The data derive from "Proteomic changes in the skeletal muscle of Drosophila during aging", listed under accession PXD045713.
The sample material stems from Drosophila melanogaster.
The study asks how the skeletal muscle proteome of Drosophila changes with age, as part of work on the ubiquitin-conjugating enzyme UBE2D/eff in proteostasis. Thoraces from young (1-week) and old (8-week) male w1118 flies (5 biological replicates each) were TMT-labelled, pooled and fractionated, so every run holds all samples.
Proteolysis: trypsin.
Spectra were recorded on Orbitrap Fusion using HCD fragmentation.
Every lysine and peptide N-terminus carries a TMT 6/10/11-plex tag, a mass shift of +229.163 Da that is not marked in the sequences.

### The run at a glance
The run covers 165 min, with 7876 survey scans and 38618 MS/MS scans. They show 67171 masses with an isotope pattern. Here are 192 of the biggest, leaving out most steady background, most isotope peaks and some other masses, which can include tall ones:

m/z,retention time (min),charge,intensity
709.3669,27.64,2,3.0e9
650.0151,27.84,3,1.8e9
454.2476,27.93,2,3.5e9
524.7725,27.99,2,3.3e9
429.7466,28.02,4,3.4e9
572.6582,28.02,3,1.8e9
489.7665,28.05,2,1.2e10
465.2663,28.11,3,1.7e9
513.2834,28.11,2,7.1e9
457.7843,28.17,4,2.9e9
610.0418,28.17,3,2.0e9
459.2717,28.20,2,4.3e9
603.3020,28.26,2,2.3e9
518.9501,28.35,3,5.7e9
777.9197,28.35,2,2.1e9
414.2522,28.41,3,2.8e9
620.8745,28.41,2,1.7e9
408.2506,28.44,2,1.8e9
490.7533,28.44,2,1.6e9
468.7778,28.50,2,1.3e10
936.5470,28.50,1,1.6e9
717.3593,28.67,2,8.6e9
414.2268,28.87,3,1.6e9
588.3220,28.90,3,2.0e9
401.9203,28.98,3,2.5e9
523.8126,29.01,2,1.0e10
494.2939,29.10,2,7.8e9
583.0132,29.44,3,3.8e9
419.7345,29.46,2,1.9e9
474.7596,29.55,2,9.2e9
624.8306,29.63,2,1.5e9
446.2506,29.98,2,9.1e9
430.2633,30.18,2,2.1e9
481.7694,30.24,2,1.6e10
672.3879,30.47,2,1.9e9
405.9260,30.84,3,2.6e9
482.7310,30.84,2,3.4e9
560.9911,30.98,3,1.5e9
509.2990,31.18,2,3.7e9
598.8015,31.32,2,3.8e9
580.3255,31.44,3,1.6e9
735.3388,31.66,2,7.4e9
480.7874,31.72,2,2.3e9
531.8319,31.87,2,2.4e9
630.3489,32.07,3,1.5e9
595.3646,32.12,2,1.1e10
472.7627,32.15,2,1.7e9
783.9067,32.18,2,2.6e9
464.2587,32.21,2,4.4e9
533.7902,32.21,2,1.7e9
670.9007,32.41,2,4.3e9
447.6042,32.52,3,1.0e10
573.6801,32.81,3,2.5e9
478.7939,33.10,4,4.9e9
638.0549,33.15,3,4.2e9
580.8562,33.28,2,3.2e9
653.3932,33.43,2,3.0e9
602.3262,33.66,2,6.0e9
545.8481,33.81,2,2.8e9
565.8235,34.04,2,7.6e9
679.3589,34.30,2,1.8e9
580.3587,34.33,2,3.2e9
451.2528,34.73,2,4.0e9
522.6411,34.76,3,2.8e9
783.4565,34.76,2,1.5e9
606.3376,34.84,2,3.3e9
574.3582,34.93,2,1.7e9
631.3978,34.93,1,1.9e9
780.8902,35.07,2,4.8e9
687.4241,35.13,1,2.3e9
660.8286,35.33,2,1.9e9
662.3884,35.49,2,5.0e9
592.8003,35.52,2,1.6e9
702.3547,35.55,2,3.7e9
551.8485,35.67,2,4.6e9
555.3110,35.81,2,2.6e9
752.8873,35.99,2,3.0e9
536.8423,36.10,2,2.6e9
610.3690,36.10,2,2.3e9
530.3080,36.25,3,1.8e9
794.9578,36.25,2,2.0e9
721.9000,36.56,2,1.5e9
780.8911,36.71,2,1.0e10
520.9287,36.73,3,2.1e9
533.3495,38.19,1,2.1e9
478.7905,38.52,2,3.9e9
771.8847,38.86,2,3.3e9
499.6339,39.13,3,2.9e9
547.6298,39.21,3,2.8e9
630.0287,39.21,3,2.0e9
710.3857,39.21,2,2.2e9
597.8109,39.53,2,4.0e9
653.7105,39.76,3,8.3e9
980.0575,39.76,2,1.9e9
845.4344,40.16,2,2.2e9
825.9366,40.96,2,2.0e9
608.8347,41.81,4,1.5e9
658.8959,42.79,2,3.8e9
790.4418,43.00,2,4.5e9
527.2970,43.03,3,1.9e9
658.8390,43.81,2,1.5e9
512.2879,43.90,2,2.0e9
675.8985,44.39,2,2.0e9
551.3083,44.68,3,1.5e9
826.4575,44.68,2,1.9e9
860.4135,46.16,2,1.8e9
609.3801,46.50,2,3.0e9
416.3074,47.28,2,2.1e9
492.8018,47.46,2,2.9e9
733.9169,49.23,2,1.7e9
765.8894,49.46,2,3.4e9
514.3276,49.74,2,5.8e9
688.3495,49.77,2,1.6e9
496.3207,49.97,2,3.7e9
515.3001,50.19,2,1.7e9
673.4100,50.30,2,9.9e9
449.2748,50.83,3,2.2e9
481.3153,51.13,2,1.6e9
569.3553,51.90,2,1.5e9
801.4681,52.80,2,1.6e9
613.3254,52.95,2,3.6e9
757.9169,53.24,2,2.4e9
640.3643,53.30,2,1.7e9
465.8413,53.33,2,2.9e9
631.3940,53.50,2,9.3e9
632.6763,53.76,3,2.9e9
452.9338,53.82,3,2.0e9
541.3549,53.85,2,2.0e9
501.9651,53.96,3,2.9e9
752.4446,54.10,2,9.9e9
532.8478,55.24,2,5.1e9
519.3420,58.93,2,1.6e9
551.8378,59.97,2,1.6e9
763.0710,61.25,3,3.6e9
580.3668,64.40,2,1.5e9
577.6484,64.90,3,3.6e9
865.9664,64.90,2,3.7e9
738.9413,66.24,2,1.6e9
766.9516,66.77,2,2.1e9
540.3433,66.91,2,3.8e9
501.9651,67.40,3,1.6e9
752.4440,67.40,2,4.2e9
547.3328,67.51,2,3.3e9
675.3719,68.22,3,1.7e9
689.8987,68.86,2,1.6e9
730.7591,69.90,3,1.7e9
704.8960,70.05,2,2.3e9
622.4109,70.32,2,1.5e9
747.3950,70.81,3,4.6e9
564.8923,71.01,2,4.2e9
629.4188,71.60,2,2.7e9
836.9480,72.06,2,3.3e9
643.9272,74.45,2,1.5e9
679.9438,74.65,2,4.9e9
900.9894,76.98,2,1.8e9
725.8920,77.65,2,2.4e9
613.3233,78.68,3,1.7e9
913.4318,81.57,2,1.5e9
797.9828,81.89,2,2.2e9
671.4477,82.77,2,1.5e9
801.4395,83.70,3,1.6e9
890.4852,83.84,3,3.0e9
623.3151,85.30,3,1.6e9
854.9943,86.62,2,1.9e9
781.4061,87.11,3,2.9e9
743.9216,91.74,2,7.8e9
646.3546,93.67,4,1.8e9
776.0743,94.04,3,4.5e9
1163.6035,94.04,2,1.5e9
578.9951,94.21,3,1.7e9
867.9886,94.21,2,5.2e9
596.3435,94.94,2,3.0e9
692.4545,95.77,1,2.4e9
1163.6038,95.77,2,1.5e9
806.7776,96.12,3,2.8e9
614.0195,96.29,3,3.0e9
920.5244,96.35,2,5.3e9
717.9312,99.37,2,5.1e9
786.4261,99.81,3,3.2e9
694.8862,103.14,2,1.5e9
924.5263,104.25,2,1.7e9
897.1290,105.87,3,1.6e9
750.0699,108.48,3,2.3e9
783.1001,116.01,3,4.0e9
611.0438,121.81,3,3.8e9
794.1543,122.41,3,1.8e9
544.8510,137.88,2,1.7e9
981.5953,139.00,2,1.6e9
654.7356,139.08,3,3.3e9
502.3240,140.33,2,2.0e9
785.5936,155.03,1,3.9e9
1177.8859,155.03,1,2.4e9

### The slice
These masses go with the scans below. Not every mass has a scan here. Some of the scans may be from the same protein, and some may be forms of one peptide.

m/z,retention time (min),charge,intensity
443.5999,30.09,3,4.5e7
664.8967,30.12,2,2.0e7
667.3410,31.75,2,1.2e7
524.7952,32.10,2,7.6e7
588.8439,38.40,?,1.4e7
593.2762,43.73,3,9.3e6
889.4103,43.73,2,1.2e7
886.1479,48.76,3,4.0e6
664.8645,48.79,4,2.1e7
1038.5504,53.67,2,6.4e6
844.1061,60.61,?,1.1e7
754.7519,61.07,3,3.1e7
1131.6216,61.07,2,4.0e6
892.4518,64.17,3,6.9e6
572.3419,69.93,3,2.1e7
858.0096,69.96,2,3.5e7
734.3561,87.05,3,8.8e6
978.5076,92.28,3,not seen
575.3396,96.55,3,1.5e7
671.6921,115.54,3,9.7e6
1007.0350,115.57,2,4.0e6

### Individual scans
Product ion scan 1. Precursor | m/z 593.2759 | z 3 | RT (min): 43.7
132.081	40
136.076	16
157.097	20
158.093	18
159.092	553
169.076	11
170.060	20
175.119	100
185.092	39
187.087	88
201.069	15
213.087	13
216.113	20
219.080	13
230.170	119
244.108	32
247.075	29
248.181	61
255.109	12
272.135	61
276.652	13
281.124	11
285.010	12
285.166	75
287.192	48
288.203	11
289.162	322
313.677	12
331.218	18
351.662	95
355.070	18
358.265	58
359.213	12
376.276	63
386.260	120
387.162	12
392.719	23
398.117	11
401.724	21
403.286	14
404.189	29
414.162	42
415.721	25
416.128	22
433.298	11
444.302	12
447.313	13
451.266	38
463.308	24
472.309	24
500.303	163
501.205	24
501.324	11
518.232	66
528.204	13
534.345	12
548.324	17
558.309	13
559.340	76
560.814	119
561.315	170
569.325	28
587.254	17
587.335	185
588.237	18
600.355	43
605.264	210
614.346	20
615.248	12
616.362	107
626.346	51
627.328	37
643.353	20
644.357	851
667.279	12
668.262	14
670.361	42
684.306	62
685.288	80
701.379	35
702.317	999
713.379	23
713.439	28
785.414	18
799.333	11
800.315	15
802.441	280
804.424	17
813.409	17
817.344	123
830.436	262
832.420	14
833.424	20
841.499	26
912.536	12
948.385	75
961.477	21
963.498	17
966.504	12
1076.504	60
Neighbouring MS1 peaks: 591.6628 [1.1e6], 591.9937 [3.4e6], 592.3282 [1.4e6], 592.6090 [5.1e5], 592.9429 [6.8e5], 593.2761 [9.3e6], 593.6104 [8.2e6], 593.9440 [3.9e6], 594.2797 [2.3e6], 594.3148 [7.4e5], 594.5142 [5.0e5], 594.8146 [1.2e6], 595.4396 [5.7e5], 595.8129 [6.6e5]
Fragment assignments: 157.097 (PS-CO internal), 158.093 (y1-NH3), 159.092 (W immonium), 175.119 (y1), 185.092 (PS internal), 213.087 (DP internal), 216.113 (GW-CO internal), 219.080 (MD-CO internal), 230.170 (intact tag), 244.108 (GW internal), 247.075 (MD internal), 272.135 (y2-NH3), 287.192 (b1), 289.162 (y2), 351.662 (y6++), 358.265 (a2), 386.260 (b2), 387.162 (y3-NH3), 404.189 (y3), 414.162 (DPSN internal), 472.309 (a3), 500.303 (b3), 501.205 (y4-NH3), 518.232 (y4), 528.204 (PSNDN internal), 559.340 (a4), 569.325 (b4-H2O), 587.254 (y5-H2O), 587.335 (b4), 588.237 (y5-NH3), 605.264 (y5), 616.362 (a5), 626.346 (b5-H2O), 627.328 (b5-NH3), 644.357 (b5), 684.306 (y6-H2O), 685.288 (y6-NH3), 702.317 (y6), 799.333 (y7-H2O), 800.315 (y7-NH3), 802.441 (a6), 813.409 (b6-NH3), 817.344 (y7), 830.436 (b6), 948.385 (y8), 961.477 (b7), 1076.504 (b8)
Leading candidate: GVNSGWMDPSNDNR
Confidence: 0.99
Source protein: SD02860p (teq, Q960G6)

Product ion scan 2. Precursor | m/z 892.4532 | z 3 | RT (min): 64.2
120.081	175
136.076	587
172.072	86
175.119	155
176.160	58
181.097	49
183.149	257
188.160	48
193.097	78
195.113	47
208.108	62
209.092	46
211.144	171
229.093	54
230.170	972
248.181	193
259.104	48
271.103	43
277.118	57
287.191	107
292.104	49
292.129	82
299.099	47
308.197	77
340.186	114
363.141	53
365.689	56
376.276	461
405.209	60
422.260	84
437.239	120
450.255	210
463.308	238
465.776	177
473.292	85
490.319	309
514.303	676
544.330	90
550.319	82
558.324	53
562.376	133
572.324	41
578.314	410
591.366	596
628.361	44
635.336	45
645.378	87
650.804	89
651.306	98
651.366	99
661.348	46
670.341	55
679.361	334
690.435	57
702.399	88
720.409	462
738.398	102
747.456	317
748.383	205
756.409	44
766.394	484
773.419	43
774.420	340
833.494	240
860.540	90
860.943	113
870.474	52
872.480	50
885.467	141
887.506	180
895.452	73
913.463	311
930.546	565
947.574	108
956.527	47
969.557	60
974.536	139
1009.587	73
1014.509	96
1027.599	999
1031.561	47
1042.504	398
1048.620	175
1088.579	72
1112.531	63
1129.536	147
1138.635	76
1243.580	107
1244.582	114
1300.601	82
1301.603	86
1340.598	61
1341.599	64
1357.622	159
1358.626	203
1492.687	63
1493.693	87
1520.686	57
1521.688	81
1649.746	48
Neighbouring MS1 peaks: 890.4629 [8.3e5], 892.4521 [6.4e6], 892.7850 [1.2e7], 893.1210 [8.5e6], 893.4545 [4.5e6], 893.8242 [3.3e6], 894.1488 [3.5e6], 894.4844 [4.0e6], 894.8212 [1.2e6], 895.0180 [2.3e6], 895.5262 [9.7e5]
Fragment assignments: 120.081 (F immonium), 136.076 (Y immonium), 172.072 (NG internal), 183.149 (PL-CO internal), 195.113 (PP internal), 211.144 (PL internal), 229.093 (NGG internal), 230.170 (intact tag), 259.104 (SNG internal), 277.118 (FE internal), 287.191 (b1), 292.129 (YQ internal), 308.197 (PPL internal), 340.186 (PLE internal), 376.276 (y1), 422.260 (a2), 437.239 (PPLE internal), 450.255 (b2), 465.776 (y6++), 473.292 (y2-NH3), 490.319 (y2), 514.303 (y7++), 550.319 (a3), 578.314 (b3), 591.366 (y3), 651.366 (a4), 661.348 (b4-H2O), 679.361 (b4), 702.399 (y4-H2O), 720.409 (y4), 738.398 (a5), 748.383 (b5-H2O), 766.394 (b5), 833.494 (y5), 885.467 (a6), 895.452 (b6-H2O), 913.463 (b6), 930.546 (y6), 1009.587 (y7-H2O), 1014.509 (a7), 1027.599 (y7), 1042.504 (b7), 1129.536 (b8), 1138.635 (y8-NH3), 1243.580 (b9), 1244.582 (b9 13C), 1300.601 (b10), 1301.603 (b10 13C), 1340.598 (b11-NH3), 1341.599 (b11-NH3 13C), 1357.622 (b11), 1358.626 (b11 13C), 1492.687 (a12), 1493.693 (a12 13C), 1520.686 (b12), 1521.688 (b12 13C)
Leading candidate: GYQTSFESNGGYQPPLETNK
Confidence: 0.99
Source protein: SD02860p (teq, Q960G6)

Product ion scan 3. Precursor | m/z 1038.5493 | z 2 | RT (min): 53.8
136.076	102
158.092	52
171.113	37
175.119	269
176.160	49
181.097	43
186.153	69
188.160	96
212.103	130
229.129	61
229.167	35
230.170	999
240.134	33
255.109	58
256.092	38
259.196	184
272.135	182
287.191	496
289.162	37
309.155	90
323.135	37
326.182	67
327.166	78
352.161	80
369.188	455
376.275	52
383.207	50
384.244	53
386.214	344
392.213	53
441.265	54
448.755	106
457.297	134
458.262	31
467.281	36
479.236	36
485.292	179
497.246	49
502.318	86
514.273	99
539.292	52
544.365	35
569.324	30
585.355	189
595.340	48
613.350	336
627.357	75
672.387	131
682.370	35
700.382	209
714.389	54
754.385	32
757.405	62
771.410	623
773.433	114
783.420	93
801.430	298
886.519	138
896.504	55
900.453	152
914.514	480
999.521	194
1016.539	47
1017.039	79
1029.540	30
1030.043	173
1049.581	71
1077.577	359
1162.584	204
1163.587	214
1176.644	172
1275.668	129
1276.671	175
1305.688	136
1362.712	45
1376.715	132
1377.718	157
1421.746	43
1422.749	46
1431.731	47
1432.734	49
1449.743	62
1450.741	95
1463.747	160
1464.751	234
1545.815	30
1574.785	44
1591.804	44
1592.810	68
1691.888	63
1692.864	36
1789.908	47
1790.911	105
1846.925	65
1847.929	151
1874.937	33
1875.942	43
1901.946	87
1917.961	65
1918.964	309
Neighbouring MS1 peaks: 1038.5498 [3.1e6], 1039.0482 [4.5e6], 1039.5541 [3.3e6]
Fragment assignments: 136.076 (Y immonium), 158.092 (y1-NH3), 175.119 (y1), 212.103 (PN internal), 230.170 (intact tag), 259.196 (a1), 272.135 (y2-NH3), 287.191 (b1), 289.162 (y2), 309.155 (PTQ-H2O internal), 327.166 (PTQ internal), 369.188 (y3-NH3), 384.244 (b2), 386.214 (y3), 457.297 (a3), 467.281 (b3-H2O), 485.292 (b3), 497.246 (y4-NH3), 514.273 (y4), 585.355 (a4), 595.340 (b4-H2O), 613.350 (b4), 627.357 (y5), 672.387 (a5), 682.370 (b5-H2O), 700.382 (b5), 714.389 (y6), 754.385 (y7-NH3), 771.410 (y7), 773.433 (a6), 783.420 (b6-H2O), 801.430 (b6), 886.519 (a7), 896.504 (b7-H2O), 900.453 (y8), 914.514 (b7), 999.521 (y9), 1029.540 (precursor-H2O++), 1030.043 (precursor-NH3++), 1049.581 (a8), 1077.577 (b8), 1162.584 (y10), 1163.587 (y10 13C), 1176.644 (b9), 1275.668 (y11), 1276.671 (y11 13C), 1305.688 (b10), 1362.712 (b11), 1376.715 (y12), 1377.718 (y12 13C), 1421.746 (a12), 1422.749 (a12 13C), 1431.731 (b12-H2O), 1432.734 (b12-H2O 13C), 1449.743 (b12), 1450.741 (b12 13C), 1463.747 (y13), 1464.751 (y13 13C), 1574.785 (y14-NH3), 1591.804 (y14), 1592.810 (y14 13C), 1692.864 (y15), 1789.908 (y16)
Leading candidate: GPTQSTLYVEGSLQPNR
Confidence: 0.99
Source protein: SD02860p (teq, Q960G6)

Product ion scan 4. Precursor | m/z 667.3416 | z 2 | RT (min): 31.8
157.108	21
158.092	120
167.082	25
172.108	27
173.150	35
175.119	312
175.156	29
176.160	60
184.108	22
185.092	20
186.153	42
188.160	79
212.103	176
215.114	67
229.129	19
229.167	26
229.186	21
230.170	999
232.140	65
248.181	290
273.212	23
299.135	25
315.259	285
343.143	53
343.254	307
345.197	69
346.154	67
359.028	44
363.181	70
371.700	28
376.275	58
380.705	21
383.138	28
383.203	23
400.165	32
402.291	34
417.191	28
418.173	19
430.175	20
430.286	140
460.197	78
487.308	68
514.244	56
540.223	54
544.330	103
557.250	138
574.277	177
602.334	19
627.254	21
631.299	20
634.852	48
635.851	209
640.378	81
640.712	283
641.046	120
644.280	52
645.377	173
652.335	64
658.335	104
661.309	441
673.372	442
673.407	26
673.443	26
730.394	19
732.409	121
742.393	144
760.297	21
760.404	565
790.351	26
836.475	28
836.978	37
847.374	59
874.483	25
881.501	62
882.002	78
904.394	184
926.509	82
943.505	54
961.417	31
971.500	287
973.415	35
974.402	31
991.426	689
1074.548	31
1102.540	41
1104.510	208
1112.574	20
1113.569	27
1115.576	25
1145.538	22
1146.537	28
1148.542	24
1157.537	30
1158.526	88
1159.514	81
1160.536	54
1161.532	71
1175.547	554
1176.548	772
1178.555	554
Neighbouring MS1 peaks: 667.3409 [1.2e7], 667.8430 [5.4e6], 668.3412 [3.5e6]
Fragment assignments: 157.108 (y1-H2O), 158.092 (y1-NH3), 167.082 (SP-H2O internal), 175.119 (y1), 184.108 (PN-CO internal), 185.092 (SP internal), 212.103 (PN internal), 215.114 (y2-NH3), 230.170 (intact tag), 232.140 (y2), 299.135 (SPN internal), 315.259 (a1), 343.143 (PNM internal), 343.254 (b1), 346.154 (y3-NH3), 363.181 (y3), 400.165 (PNMG internal), 402.291 (a2), 430.175 (SPNM internal), 430.286 (b2), 460.197 (y4-NH3), 487.308 (b3), 544.330 (b4), 557.250 (y5-NH3), 574.277 (y5), 644.280 (y6-NH3), 645.377 (a5), 658.335 (precursor-H2O++), 661.309 (y6), 673.372 (b5), 732.409 (a6), 742.393 (b6-H2O), 760.404 (b6), 790.351 (y7), 847.374 (y8), 904.394 (y9), 943.505 (a8), 971.500 (b8), 973.415 (y10-H2O), 974.402 (y10-NH3), 991.426 (y10), 1074.548 (a9), 1102.540 (b9)
Leading candidate: LSGGESPNMGR
Confidence: 0.99
Source protein: SD02860p (teq, Q960G6)

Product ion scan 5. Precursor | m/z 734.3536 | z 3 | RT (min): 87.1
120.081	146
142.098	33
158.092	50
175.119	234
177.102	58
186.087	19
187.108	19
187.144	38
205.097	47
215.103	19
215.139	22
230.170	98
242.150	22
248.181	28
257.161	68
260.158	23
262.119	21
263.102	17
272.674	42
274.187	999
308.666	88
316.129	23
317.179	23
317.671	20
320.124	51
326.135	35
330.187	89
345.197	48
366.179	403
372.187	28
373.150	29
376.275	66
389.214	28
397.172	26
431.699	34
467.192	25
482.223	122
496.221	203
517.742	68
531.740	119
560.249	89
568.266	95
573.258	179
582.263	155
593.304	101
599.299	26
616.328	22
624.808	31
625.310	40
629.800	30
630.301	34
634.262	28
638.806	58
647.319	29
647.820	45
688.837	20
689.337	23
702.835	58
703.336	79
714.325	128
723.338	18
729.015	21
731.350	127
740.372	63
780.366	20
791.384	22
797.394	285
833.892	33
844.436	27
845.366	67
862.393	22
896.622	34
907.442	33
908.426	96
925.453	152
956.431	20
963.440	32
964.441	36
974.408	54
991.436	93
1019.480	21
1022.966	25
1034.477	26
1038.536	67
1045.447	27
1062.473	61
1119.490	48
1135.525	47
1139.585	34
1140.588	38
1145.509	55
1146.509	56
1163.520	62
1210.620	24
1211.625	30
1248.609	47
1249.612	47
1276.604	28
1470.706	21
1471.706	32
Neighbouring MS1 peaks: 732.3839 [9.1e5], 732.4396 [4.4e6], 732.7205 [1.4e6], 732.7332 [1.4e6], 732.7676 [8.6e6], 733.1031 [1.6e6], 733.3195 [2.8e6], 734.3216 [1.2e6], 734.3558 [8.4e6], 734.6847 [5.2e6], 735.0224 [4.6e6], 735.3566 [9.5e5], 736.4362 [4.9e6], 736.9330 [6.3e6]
Fragment assignments: 120.081 (F immonium), 158.092 (y1-NH3), 175.119 (y1), 177.102 (GF-CO internal), 186.087 (QG internal), 187.108 (DV-CO internal), 187.144 (TL-CO internal), 205.097 (GF internal), 215.103 (DV internal), 215.139 (TL internal), 230.170 (intact tag), 242.150 (b2-H2O++), 257.161 (y2-NH3), 262.119 (GFG internal), 263.102 (FD internal), 274.187 (y2), 308.666 (b3++), 320.124 (GFD internal), 345.197 (b1), 366.179 (b4++), 372.187 (y3-NH3), 389.214 (y3), 431.699 (b5++), 467.192 (FGFD internal), 496.221 (b6++), 531.740 (b7++), 573.258 (b8-H2O++), 582.263 (b8++), 593.304 (y5), 599.299 (b3-NH3), 616.328 (b3), 629.800 (b9-H2O++), 630.301 (b9-H2O++ 13C), 638.806 (b9++), 702.835 (b10++), 703.336 (b10++ 13C), 714.325 (b4-NH3), 731.350 (b4), 740.372 (y6), 780.366 (y7-NH3), 797.394 (y7), 845.366 (b5-NH3), 862.393 (b5), 907.442 (y8-H2O), 908.426 (y8-NH3), 925.453 (y8), 963.440 (a6), 964.441 (b15++), 974.408 (b6-NH3), 991.436 (b6), 1034.477 (a7), 1038.536 (y9), 1045.447 (b7-NH3), 1062.473 (b7), 1135.525 (a8), 1139.585 (y10), 1140.588 (y10 13C), 1145.509 (b8-H2O), 1146.509 (b8-H2O 13C), 1163.520 (b8), 1210.620 (y11), 1211.625 (y11 13C), 1248.609 (a9), 1249.612 (a9 13C), 1276.604 (b9), 1470.706 (y13), 1471.706 (y13 13C)
Leading candidate: DRDDMEATLQGFGFDVR
Confidence: 0.99
Source protein: Caspase 6-like protein BG2 (Decay, Q9NHF9)

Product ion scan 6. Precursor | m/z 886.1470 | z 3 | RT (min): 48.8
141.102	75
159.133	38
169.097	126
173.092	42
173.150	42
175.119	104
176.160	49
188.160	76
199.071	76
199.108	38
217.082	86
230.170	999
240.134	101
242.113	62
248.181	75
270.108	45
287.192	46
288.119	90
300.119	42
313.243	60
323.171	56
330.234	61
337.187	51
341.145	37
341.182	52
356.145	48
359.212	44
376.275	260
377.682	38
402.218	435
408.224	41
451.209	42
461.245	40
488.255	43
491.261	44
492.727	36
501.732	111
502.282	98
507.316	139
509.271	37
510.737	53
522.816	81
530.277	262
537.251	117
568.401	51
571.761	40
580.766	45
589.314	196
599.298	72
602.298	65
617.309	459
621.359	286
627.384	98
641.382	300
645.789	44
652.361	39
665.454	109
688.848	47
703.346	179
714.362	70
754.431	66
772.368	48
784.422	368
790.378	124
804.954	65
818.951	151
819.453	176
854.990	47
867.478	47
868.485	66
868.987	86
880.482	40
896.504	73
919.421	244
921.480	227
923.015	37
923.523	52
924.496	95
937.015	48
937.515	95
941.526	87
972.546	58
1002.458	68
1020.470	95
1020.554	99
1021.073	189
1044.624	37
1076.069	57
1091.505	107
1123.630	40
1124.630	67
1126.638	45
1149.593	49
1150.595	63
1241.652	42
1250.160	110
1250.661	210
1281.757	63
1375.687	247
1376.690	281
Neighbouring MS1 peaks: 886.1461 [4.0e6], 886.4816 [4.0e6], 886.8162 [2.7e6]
Fragment assignments: 230.170 (intact tag), 287.192 (b1), 356.145 (PEE internal), 376.275 (y1), 402.218 (b2), 461.245 (y5++), 502.282 (a3), 507.316 (y2), 530.277 (b3), 568.401 (PLK internal), 589.314 (a4), 599.298 (b4-H2O), 617.309 (b4), 621.359 (y3), 641.382 (b8++), 665.454 (PPLK internal), 714.362 (b5), 754.431 (b10++), 784.422 (y4), 818.951 (b11++), 819.453 (b11++ 13C), 868.485 (b12++), 868.987 (b12++ 13C), 880.482 (precursor-NH3+++), 896.504 (a7), 921.480 (y5), 923.523 (y11++), 924.496 (b7), 937.015 (b13++), 937.515 (b13++ 13C), 1020.554 (y6), 1149.593 (y7), 1150.595 (y7 13C), 1281.757 (b8), 1375.687 (y9), 1376.690 (y9 13C)
Leading candidate: GDQSPPLKPEEVHYNMK
Confidence: 0.99
Source protein: Sideroflexin-2 (Sfxn2, Q9VVW3)

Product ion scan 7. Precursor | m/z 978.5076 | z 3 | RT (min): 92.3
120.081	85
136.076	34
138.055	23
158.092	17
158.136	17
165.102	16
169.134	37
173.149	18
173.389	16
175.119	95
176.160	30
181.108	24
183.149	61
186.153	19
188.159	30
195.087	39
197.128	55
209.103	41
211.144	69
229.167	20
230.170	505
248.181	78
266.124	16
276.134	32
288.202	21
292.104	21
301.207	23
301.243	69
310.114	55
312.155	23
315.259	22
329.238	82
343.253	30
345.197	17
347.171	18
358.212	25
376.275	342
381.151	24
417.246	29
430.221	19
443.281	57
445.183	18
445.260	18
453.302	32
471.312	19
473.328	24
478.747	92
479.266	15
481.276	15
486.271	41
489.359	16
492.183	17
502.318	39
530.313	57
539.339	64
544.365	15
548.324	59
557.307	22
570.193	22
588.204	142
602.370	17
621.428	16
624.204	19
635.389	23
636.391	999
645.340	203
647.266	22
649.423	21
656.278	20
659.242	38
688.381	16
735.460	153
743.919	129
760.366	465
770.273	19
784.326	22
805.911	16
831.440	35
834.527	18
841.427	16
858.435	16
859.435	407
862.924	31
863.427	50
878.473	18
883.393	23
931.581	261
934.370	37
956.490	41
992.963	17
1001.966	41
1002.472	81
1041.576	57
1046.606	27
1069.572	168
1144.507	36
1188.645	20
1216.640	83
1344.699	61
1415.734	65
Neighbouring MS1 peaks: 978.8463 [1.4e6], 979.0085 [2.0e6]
Fragment assignments: 120.081 (F immonium), 136.076 (Y immonium), 169.134 (VP-CO internal), 181.108 (AH-CO internal), 183.149 (PI-CO internal), 195.087 (HG internal), 197.128 (VP internal), 209.103 (AH internal), 211.144 (PI internal), 230.170 (intact tag), 266.124 (AHG internal), 276.134 (FQ internal), 301.243 (a1), 310.114 (HGD internal), 312.155 (DVP internal), 329.238 (b1), 347.171 (FQA internal), 358.212 (PIF internal), 376.275 (y1), 381.151 (AHGD internal), 443.281 (b2), 486.271 (PIFQ internal), 502.318 (a3), 530.313 (b3), 539.339 (y2), 557.307 (PIFQA internal), 636.391 (y3), 645.340 (b4), 735.460 (y4), 760.366 (b5), 831.440 (a6), 834.527 (y5), 841.427 (b6-H2O), 859.435 (b6), 862.924 (b14++), 863.427 (b14++ 13C), 931.581 (y6), 956.490 (b7), 992.963 (b16-H2O++), 1001.966 (b16++), 1002.472 (b16++ 13C), 1041.576 (a8), 1046.606 (y7), 1069.572 (b8), 1188.645 (a9), 1216.640 (b9), 1344.699 (b10), 1415.734 (b11)
Leading candidate: VNSDDVPIFQAHGDYDPVVPYK
Confidence: 0.99
Source protein: palmitoyl-protein hydrolase (CG18815-RA, C0PV64)

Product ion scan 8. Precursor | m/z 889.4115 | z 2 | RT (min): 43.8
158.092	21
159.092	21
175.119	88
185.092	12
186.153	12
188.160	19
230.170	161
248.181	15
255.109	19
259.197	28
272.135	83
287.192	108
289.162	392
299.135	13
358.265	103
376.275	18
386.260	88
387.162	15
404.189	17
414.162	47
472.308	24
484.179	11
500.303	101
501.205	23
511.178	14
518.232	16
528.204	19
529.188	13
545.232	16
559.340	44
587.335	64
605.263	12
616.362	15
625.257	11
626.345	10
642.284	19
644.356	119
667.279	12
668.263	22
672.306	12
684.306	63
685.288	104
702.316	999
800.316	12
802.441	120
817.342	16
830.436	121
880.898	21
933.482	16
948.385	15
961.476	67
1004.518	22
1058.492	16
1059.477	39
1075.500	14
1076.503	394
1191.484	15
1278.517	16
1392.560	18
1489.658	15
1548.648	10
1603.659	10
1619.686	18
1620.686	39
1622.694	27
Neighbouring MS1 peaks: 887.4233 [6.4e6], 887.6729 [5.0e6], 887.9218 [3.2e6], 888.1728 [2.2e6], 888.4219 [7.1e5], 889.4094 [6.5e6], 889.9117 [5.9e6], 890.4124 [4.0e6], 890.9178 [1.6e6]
The same neutral mass as scan 1, at another charge and at about the same time. Shared peaks include scan 1's y1, y2, y3, y4, y5, y6, y7 and y8.
Fragment assignments: 158.092 (y1-NH3), 159.092 (W immonium), 175.119 (y1), 185.092 (PS internal), 230.170 (intact tag), 259.197 (a1), 272.135 (y2-NH3), 287.192 (b1), 289.162 (y2), 299.135 (PSN internal), 358.265 (a2), 386.260 (b2), 387.162 (y3-NH3), 404.189 (y3), 414.162 (DPSN internal), 472.308 (a3), 500.303 (b3), 501.205 (y4-NH3), 518.232 (y4), 528.204 (PSNDN internal), 559.340 (a4), 587.335 (b4), 605.263 (y5), 616.362 (a5), 626.345 (b5-H2O), 644.356 (b5), 684.306 (y6-H2O), 685.288 (y6-NH3), 702.316 (y6), 800.316 (y7-NH3), 802.441 (a6), 817.342 (y7), 830.436 (b6), 880.898 (precursor-NH3++), 933.482 (a7), 948.385 (y8), 961.476 (b7), 1058.492 (b8-H2O), 1059.477 (b8-NH3), 1076.503 (b8), 1191.484 (y10), 1278.517 (y11), 1392.560 (y12), 1489.658 (b12)
Leading candidate: GVNSGWMDPSNDNR
Confidence: 0.99
Source protein: SD02860p (teq, Q960G6)

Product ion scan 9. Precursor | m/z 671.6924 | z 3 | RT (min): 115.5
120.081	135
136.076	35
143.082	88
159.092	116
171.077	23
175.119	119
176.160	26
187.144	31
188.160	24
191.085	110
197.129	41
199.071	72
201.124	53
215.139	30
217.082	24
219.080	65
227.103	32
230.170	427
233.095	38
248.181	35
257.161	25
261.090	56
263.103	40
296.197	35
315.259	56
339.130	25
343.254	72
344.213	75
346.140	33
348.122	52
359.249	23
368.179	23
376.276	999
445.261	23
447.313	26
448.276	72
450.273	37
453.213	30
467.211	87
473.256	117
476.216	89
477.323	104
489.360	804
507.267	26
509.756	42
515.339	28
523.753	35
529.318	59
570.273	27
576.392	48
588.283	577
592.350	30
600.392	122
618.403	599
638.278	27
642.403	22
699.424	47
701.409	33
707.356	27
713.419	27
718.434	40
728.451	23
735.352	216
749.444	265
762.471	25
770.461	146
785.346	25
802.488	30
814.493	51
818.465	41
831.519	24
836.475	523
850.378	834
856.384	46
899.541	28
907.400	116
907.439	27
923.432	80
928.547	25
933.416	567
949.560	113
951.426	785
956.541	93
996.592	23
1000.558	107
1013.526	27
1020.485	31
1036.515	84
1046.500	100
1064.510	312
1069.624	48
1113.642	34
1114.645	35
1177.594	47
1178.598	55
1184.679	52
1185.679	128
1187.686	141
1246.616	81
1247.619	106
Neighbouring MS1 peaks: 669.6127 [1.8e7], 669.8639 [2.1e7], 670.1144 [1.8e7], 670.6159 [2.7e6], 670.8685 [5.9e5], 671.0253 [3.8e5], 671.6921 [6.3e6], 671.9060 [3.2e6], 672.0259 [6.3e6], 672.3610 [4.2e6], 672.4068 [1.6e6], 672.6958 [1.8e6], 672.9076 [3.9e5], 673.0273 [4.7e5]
Fragment assignments: 120.081 (F immonium), 187.144 (TL-CO internal), 191.085 (SM-CO internal), 197.129 (TL-H2O internal), 199.071 (DT-H2O internal), 201.124 (LS internal), 215.139 (TL internal), 217.082 (DT internal), 219.080 (SM internal), 230.170 (intact tag), 233.095 (ME-CO internal), 261.090 (ME internal), 263.103 (DF internal), 344.213 (b1), 348.122 (SME internal), 359.249 (y1-NH3), 376.276 (y1), 445.261 (a2), 473.256 (b2), 489.360 (y2), 570.273 (b3-H2O), 588.283 (b3), 600.392 (y3-H2O), 618.403 (y3), 707.356 (a4), 735.352 (b4), 749.444 (y4), 818.465 (y5-H2O), 836.475 (y5), 850.378 (b5), 923.432 (a6), 933.416 (b6-H2O), 949.560 (y6), 951.426 (b6), 1036.515 (a7), 1046.500 (b7-H2O), 1064.510 (b7), 1177.594 (b8), 1178.598 (b8 13C), 1246.616 (b9-H2O), 1247.619 (b9-H2O 13C)
Leading candidate: NEDFDTLLSMEIK
Confidence: 0.99
Source protein: RE62284p (Ced-12, Q8MS15)

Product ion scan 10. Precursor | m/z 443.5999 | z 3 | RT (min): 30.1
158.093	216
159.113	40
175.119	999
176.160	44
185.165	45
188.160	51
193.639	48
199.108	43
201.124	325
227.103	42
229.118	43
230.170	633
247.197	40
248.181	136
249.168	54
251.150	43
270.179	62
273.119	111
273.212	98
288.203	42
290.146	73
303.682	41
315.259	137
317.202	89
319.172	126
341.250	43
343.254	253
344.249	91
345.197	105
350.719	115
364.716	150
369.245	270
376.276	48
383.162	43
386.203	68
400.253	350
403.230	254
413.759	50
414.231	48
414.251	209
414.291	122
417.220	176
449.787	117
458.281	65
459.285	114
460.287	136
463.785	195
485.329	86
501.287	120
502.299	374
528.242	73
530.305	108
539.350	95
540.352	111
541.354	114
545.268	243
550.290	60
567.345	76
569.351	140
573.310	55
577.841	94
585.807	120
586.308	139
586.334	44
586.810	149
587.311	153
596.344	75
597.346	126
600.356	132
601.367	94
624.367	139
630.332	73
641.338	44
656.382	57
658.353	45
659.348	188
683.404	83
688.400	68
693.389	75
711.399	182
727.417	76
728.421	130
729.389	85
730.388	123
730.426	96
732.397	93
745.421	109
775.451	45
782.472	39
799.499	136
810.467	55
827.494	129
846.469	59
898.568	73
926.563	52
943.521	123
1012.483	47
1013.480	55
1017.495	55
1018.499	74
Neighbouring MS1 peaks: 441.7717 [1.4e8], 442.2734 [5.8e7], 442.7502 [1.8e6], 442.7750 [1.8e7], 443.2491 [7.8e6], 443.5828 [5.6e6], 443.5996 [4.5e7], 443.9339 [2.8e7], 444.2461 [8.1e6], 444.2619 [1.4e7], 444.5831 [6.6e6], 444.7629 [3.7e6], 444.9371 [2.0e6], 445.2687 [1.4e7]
Fragment assignments: 158.093 (y1-NH3), 175.119 (y1), 193.639 (b1++), 230.170 (intact tag), 273.119 (y2-NH3), 290.146 (y2), 364.716 (b5++), 386.203 (y3-NH3), 403.230 (y3), 414.251 (b6++), 463.785 (b7++), 502.299 (y4), 567.345 (b3-NH3), 577.841 (b9++), 601.367 (y5), 624.367 (b4-NH3), 688.400 (y6), 711.399 (b5-NH3), 727.417 (y7-H2O), 728.421 (b5), 745.421 (y7), 799.499 (a6), 810.467 (b6-NH3), 827.494 (b6), 846.469 (y8), 898.568 (a7), 926.563 (b7), 943.521 (y9)
Leading candidate: RPTGSVVLDR
Confidence: 0.99
Source protein: Mitochondrial chaperone BCS1 (CG4908, Q1EHJ2)

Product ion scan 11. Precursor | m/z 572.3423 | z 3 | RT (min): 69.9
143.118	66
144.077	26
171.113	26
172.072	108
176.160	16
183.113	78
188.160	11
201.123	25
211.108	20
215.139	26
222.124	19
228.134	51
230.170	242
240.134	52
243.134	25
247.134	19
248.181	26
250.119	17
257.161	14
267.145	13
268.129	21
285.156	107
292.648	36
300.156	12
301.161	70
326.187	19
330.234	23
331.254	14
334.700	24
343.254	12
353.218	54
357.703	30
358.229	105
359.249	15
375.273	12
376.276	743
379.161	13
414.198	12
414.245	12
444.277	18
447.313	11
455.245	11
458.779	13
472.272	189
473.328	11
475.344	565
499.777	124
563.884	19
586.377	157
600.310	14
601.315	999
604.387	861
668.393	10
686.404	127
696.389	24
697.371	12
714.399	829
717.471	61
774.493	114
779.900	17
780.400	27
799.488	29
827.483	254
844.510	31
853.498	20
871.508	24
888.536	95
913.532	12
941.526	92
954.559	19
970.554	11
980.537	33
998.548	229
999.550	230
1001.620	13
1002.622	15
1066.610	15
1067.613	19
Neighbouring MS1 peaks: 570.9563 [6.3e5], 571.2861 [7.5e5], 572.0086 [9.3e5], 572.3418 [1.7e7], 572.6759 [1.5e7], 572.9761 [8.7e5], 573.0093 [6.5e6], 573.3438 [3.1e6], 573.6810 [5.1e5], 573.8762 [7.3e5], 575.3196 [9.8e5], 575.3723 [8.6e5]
Fragment assignments: 143.118 (GI-CO internal), 144.077 (NG-CO internal), 171.113 (GI internal), 172.072 (NG internal), 215.139 (EI-CO internal), 228.134 (IN internal), 230.170 (intact tag), 243.134 (EI internal), 285.156 (ING internal), 300.156 (GIE internal), 330.234 (a1), 358.229 (b1), 359.249 (y1-NH3), 376.276 (y1), 414.198 (NGIE internal), 444.277 (a2), 455.245 (b2-NH3), 472.272 (b2), 475.344 (y2), 586.377 (y3-H2O), 601.315 (b3), 604.387 (y3), 686.404 (a4), 696.389 (b4-H2O), 697.371 (b4-NH3), 714.399 (b4), 717.471 (y4), 774.493 (y5), 799.488 (a5), 827.483 (b5), 871.508 (y6-NH3), 888.536 (y6), 913.532 (a6), 941.526 (b6), 970.554 (a7), 980.537 (b7-H2O), 998.548 (b7), 999.550 (b7 13C), 1001.620 (y7), 1002.622 (y7 13C)
Leading candidate: QNEIINGIEVK
Confidence: 0.99
Source protein: Sideroflexin-2 (Sfxn2, Q9VVW3)

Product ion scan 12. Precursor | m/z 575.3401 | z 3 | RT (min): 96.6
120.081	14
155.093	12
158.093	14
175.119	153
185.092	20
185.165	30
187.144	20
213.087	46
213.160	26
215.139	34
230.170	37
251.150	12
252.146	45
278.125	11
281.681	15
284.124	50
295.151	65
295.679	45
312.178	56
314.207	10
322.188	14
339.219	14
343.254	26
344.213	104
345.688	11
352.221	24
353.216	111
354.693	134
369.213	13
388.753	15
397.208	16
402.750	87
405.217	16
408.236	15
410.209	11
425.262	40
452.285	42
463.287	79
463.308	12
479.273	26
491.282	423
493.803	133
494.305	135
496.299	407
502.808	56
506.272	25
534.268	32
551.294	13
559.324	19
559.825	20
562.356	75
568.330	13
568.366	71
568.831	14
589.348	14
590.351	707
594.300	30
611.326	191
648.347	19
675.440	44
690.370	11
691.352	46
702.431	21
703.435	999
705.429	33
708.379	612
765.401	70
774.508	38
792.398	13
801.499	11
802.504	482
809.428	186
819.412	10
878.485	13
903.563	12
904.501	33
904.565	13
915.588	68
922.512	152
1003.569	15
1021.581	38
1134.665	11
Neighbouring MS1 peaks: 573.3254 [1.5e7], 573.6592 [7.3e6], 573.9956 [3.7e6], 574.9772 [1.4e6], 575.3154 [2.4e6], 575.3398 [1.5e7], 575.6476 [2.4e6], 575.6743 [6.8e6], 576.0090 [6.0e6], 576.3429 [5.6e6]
Fragment assignments: 120.081 (F immonium), 158.093 (y1-NH3), 175.119 (y1), 185.092 (PD-CO internal), 185.165 (VL-CO internal), 187.144 (LT-CO internal), 213.087 (PD internal), 213.160 (VL internal), 215.139 (LT internal), 230.170 (intact tag), 251.150 (LH internal), 284.124 (PDA internal), 295.151 (y2-NH3), 312.178 (y2), 314.207 (VLT internal), 322.188 (ALH internal), 344.213 (b1), 345.688 (y6-H2O++), 354.693 (y6++), 397.208 (PDAL internal), 405.217 (y7++), 408.236 (y3-NH3), 425.262 (y3), 463.287 (a2), 479.273 (y4-NH3), 491.282 (b2), 496.299 (y4), 534.268 (PDALH internal), 559.324 (y10-NH3++), 559.825 (y10-NH3++ 13C), 562.356 (a3), 590.351 (b3), 594.300 (y5-NH3), 611.326 (y5), 675.440 (a4), 690.370 (y6-H2O), 691.352 (y6-NH3), 703.435 (b4), 708.379 (y6), 774.508 (a5), 792.398 (y7-NH3), 802.504 (b5), 809.428 (y7), 904.501 (y8-H2O), 915.588 (b6), 922.512 (y8), 1003.569 (y9-H2O), 1021.581 (y9), 1134.665 (y10)
Leading candidate: NFVLVLTPDALHR
Confidence: 0.99
Source protein: NAD(+) hydrolase sarm1 (Sarm, Q6IDD9)

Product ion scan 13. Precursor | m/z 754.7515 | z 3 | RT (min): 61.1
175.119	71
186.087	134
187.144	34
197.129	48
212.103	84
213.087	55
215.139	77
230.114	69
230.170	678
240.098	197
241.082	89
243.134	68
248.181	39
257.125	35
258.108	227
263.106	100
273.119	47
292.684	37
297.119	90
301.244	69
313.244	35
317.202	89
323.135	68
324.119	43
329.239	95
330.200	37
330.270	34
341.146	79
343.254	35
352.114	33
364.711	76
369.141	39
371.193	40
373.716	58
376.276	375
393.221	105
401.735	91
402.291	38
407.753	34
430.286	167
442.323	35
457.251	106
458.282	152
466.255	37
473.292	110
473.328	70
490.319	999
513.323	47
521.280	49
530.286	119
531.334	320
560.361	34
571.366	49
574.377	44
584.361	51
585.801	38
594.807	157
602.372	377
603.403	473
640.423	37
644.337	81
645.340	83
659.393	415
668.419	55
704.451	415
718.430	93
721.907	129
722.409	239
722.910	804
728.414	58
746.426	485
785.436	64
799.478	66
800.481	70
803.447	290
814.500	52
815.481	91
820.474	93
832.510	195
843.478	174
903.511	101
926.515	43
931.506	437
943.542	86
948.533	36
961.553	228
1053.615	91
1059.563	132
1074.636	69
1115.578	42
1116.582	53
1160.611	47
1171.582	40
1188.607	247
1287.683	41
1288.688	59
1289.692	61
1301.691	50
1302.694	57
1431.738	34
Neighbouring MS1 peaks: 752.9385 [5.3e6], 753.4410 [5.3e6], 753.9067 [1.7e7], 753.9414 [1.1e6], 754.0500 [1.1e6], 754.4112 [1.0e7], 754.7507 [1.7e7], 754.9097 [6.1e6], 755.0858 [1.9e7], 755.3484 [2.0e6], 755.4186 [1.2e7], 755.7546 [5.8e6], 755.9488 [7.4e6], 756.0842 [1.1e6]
Fragment assignments: 186.087 (GQ internal), 187.144 (LT-CO internal), 197.129 (LT-H2O internal), 212.103 (QT-H2O internal), 215.139 (LT internal), 230.114 (QT internal), 230.170 (intact tag), 240.098 (QE-H2O internal), 243.134 (EI internal), 257.125 (QQ internal), 258.108 (QE internal), 273.119 (SGQ internal), 317.202 (b1), 371.193 (QEI internal), 376.276 (y1), 402.291 (a2), 407.753 (y5-H2O++), 430.286 (b2), 473.292 (y2-NH3), 490.319 (y2), 513.323 (b3-H2O), 531.334 (b3), 574.377 (a4), 584.361 (b4-H2O), 602.372 (b4), 603.403 (y3), 659.393 (b5), 704.451 (y4), 718.430 (a6), 728.414 (b6-H2O), 746.426 (b6), 785.436 (b7-H2O), 803.447 (b7), 814.500 (y5-H2O), 815.481 (y5-NH3), 832.510 (y5), 903.511 (a8), 931.506 (b8), 943.542 (y6-H2O), 961.553 (y6), 1059.563 (b9), 1074.636 (y7), 1160.611 (a10), 1171.582 (b10-NH3), 1188.607 (b10), 1301.691 (b11), 1302.694 (b11 13C)
Leading candidate: SLTAGSGQQEIEQTINK
Confidence: 0.99
Source protein: NAD(+) hydrolase sarm1 (Sarm, Q6IDD9)

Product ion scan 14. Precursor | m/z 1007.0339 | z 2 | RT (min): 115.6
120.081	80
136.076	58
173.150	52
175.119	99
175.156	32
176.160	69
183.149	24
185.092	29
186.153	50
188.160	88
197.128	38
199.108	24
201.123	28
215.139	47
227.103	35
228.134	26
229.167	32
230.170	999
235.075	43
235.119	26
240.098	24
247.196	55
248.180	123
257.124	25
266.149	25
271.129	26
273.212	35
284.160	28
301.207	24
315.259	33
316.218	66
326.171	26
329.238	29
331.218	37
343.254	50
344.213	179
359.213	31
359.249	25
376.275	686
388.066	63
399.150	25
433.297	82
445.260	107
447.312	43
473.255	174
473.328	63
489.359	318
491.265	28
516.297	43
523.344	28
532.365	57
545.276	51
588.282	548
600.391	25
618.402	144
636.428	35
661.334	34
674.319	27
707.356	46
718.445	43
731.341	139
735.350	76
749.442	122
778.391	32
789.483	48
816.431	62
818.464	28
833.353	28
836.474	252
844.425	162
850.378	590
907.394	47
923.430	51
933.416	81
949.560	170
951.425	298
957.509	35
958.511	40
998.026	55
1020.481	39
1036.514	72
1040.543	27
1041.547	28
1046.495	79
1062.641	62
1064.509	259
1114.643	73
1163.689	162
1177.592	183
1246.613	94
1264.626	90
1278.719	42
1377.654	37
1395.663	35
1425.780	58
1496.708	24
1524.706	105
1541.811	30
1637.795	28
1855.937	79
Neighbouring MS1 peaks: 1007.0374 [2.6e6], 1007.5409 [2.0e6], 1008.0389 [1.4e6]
Same neutral mass as scan 9, in a different charge state and at about the same time. The peaks in common include that scan's b7, b8, y1, y2, y3, y4, y5 and y6.
Fragment assignments: 120.081 (F immonium), 197.128 (TL-H2O internal), 201.123 (LS internal), 215.139 (TL internal), 230.170 (intact tag), 316.218 (a1), 344.213 (b1), 359.249 (y1-NH3), 376.275 (y1), 445.260 (a2), 473.255 (b2), 489.359 (y2), 588.282 (b3), 600.391 (y3-H2O), 618.402 (y3), 707.356 (a4), 735.350 (b4), 749.442 (y4), 818.464 (y5-H2O), 833.353 (b5-NH3), 836.474 (y5), 850.378 (b5), 923.430 (a6), 933.416 (b6-H2O), 949.560 (y6), 951.425 (b6), 998.026 (precursor-H2O++), 1036.514 (a7), 1046.495 (b7-H2O), 1062.641 (y7), 1064.509 (b7), 1163.689 (y8), 1177.592 (b8), 1246.613 (b9-H2O), 1264.626 (b9), 1278.719 (y9), 1377.654 (b10-H2O), 1395.663 (b10), 1425.780 (y10), 1496.708 (a11), 1524.706 (b11), 1637.795 (b12)
Leading candidate: NEDFDTLLSMEIK
Confidence: 0.99
Source protein: RE62284p (Ced-12, Q8MS15)

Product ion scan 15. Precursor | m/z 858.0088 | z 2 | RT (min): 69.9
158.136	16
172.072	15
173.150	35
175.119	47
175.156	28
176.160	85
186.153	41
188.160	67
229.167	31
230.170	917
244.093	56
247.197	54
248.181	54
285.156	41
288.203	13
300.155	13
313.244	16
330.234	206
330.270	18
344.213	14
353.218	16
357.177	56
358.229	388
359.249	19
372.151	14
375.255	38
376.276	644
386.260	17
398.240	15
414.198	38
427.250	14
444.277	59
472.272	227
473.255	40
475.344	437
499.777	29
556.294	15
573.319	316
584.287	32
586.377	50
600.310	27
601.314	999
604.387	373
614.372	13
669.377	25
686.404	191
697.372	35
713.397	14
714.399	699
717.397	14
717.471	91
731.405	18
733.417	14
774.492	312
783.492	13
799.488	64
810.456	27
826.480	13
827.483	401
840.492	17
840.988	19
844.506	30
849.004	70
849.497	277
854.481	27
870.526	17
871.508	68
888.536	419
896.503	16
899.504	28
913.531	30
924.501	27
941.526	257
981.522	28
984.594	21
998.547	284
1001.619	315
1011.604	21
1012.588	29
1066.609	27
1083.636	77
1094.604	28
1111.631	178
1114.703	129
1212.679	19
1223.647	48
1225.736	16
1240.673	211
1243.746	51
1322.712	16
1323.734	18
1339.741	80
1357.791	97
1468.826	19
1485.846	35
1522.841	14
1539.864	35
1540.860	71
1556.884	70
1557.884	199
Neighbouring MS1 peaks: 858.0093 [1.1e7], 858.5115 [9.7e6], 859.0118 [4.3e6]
The same neutral mass as scan 11, at another charge and at about the same time. Recurring here: scan 11's b7, y1, y2, y3, y4, y5, y6 and y7.
Fragment assignments: 172.072 (NG internal), 230.170 (intact tag), 244.093 (NE internal), 285.156 (ING internal), 300.155 (GIE internal), 330.234 (a1), 357.177 (NEI internal), 358.229 (b1), 359.249 (y1-NH3), 376.276 (y1), 398.240 (IING internal), 414.198 (NGIE internal), 444.277 (a2), 472.272 (b2), 475.344 (y2), 573.319 (a3), 584.287 (b3-NH3), 586.377 (y3-H2O), 601.314 (b3), 604.387 (y3), 686.404 (a4), 697.372 (b4-NH3), 714.399 (b4), 717.471 (y4), 774.492 (y5), 799.488 (a5), 810.456 (b5-NH3), 827.483 (b5), 849.004 (precursor-H2O++), 849.497 (precursor-NH3++), 870.526 (y6-H2O), 871.508 (y6-NH3), 888.536 (y6), 913.531 (a6), 924.501 (b6-NH3), 941.526 (b6), 981.522 (b7-NH3), 984.594 (y7-NH3), 998.547 (b7), 1001.619 (y7), 1083.636 (a8), 1094.604 (b8-NH3), 1111.631 (b8), 1114.703 (y8), 1212.679 (a9), 1223.647 (b9-NH3), 1225.736 (y9-H2O), 1240.673 (b9), 1243.746 (y9), 1322.712 (b10-NH3), 1339.741 (b10), 1357.791 (y10)
Leading candidate: QNEIINGIEVK
Confidence: 0.99
Source protein: Sideroflexin-2 (Sfxn2, Q9VVW3)

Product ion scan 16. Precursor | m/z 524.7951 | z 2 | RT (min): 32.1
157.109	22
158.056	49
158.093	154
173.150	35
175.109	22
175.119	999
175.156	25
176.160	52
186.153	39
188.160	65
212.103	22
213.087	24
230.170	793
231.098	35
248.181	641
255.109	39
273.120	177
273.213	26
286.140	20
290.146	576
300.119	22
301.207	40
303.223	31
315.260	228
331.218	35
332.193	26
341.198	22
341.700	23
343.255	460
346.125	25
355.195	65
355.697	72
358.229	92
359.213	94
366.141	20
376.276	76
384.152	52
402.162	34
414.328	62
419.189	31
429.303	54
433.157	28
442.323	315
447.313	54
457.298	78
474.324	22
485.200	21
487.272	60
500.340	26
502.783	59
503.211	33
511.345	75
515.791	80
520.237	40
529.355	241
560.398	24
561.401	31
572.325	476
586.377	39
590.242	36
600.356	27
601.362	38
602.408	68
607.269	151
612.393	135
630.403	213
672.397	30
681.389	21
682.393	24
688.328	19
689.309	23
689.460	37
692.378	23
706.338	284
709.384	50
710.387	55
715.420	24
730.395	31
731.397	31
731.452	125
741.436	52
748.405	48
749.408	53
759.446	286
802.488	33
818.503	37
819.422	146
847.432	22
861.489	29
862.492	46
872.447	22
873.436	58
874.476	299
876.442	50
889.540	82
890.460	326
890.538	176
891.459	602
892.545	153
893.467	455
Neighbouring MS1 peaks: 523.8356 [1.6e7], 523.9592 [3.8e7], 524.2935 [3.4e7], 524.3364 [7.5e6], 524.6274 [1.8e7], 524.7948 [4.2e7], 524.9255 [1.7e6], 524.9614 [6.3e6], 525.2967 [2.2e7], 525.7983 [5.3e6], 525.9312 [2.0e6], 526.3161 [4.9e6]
Fragment assignments: 157.109 (y1-H2O), 158.093 (y1-NH3), 175.119 (y1), 213.087 (TE-H2O internal), 230.170 (intact tag), 231.098 (TE internal), 273.120 (y2-NH3), 290.146 (y2), 315.260 (a1), 343.255 (b1), 346.125 (TED internal), 402.162 (y3-NH3), 414.328 (a2), 419.189 (y3), 433.157 (STED internal), 442.323 (b2), 503.211 (y4-NH3), 511.345 (b3-H2O), 515.791 (precursor-H2O++), 520.237 (y4), 529.355 (b3), 590.242 (y5-NH3), 602.408 (a4), 607.269 (y5), 612.393 (b4-H2O), 630.403 (b4), 688.328 (y6-H2O), 689.309 (y6-NH3), 706.338 (y6), 731.452 (a5), 741.436 (b5-H2O), 759.446 (b5), 874.476 (b6)
Leading candidate: LVSTEDR
Confidence: 0.99
Source protein: SD02860p (teq, Q960G6)

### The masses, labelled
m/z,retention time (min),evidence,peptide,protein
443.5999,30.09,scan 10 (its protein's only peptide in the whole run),RPTGSVVLDR,Mitochondrial chaperone BCS1 (Q1EHJ2) (rests on one peptide)
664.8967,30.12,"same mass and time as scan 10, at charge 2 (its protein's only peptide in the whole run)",RPTGSVVLDR,Mitochondrial chaperone BCS1 (Q1EHJ2) (rests on one peptide)
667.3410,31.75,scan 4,LSGGESPNMGR,teq
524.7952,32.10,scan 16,LVSTEDR,teq
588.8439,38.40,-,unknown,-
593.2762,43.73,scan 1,GVNSGWMDPSNDNR,teq
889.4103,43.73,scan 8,GVNSGWMDPSNDNR,teq
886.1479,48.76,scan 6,GDQSPPLKPEEVHYNMK,Sfxn2
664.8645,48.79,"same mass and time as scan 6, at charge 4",GDQSPPLKPEEVHYNMK,Sfxn2
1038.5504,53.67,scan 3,GPTQSTLYVEGSLQPNR,teq
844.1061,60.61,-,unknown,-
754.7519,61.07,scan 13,SLTAGSGQQEIEQTINK,Sarm
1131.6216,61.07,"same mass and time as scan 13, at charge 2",SLTAGSGQQEIEQTINK,Sarm
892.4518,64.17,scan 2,GYQTSFESNGGYQPPLETNK,teq
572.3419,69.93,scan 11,QNEIINGIEVK,Sfxn2
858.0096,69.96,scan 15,QNEIINGIEVK,Sfxn2
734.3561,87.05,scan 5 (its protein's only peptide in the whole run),DRDDMEATLQGFGFDVR,Decay (rests on one peptide)
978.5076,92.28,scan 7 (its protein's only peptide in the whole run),VNSDDVPIFQAHGDYDPVVPYK,palmitoyl-protein hydrolase (C0PV64) (rests on one peptide)
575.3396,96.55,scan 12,NFVLVLTPDALHR,Sarm
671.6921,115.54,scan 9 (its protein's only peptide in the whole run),NEDFDTLLSMEIK,Ced-12 (rests on one peptide)
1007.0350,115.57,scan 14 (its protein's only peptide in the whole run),NEDFDTLLSMEIK,Ced-12 (rests on one peptide)

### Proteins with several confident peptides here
- Scans 1, 2, 3, 4, 8 and 16: 5 peptides of SD02860p (teq, Q960G6). These scans cover residues 449-455, 814-833, 1153-1166, 1237-1253 and 1848-1858 of its 2409 residues.
- Scans 6, 11 and 15: 2 peptides of Sideroflexin-2 (Sfxn2, Q9VVW3). These scans cover residues 56-72 and 198-208 of its 327 residues.
- Scans 12 and 13: 2 peptides of NAD(+) hydrolase sarm1 (Sarm, Q6IDD9). These scans cover residues 323-339 and 893-905 of its 1360 residues.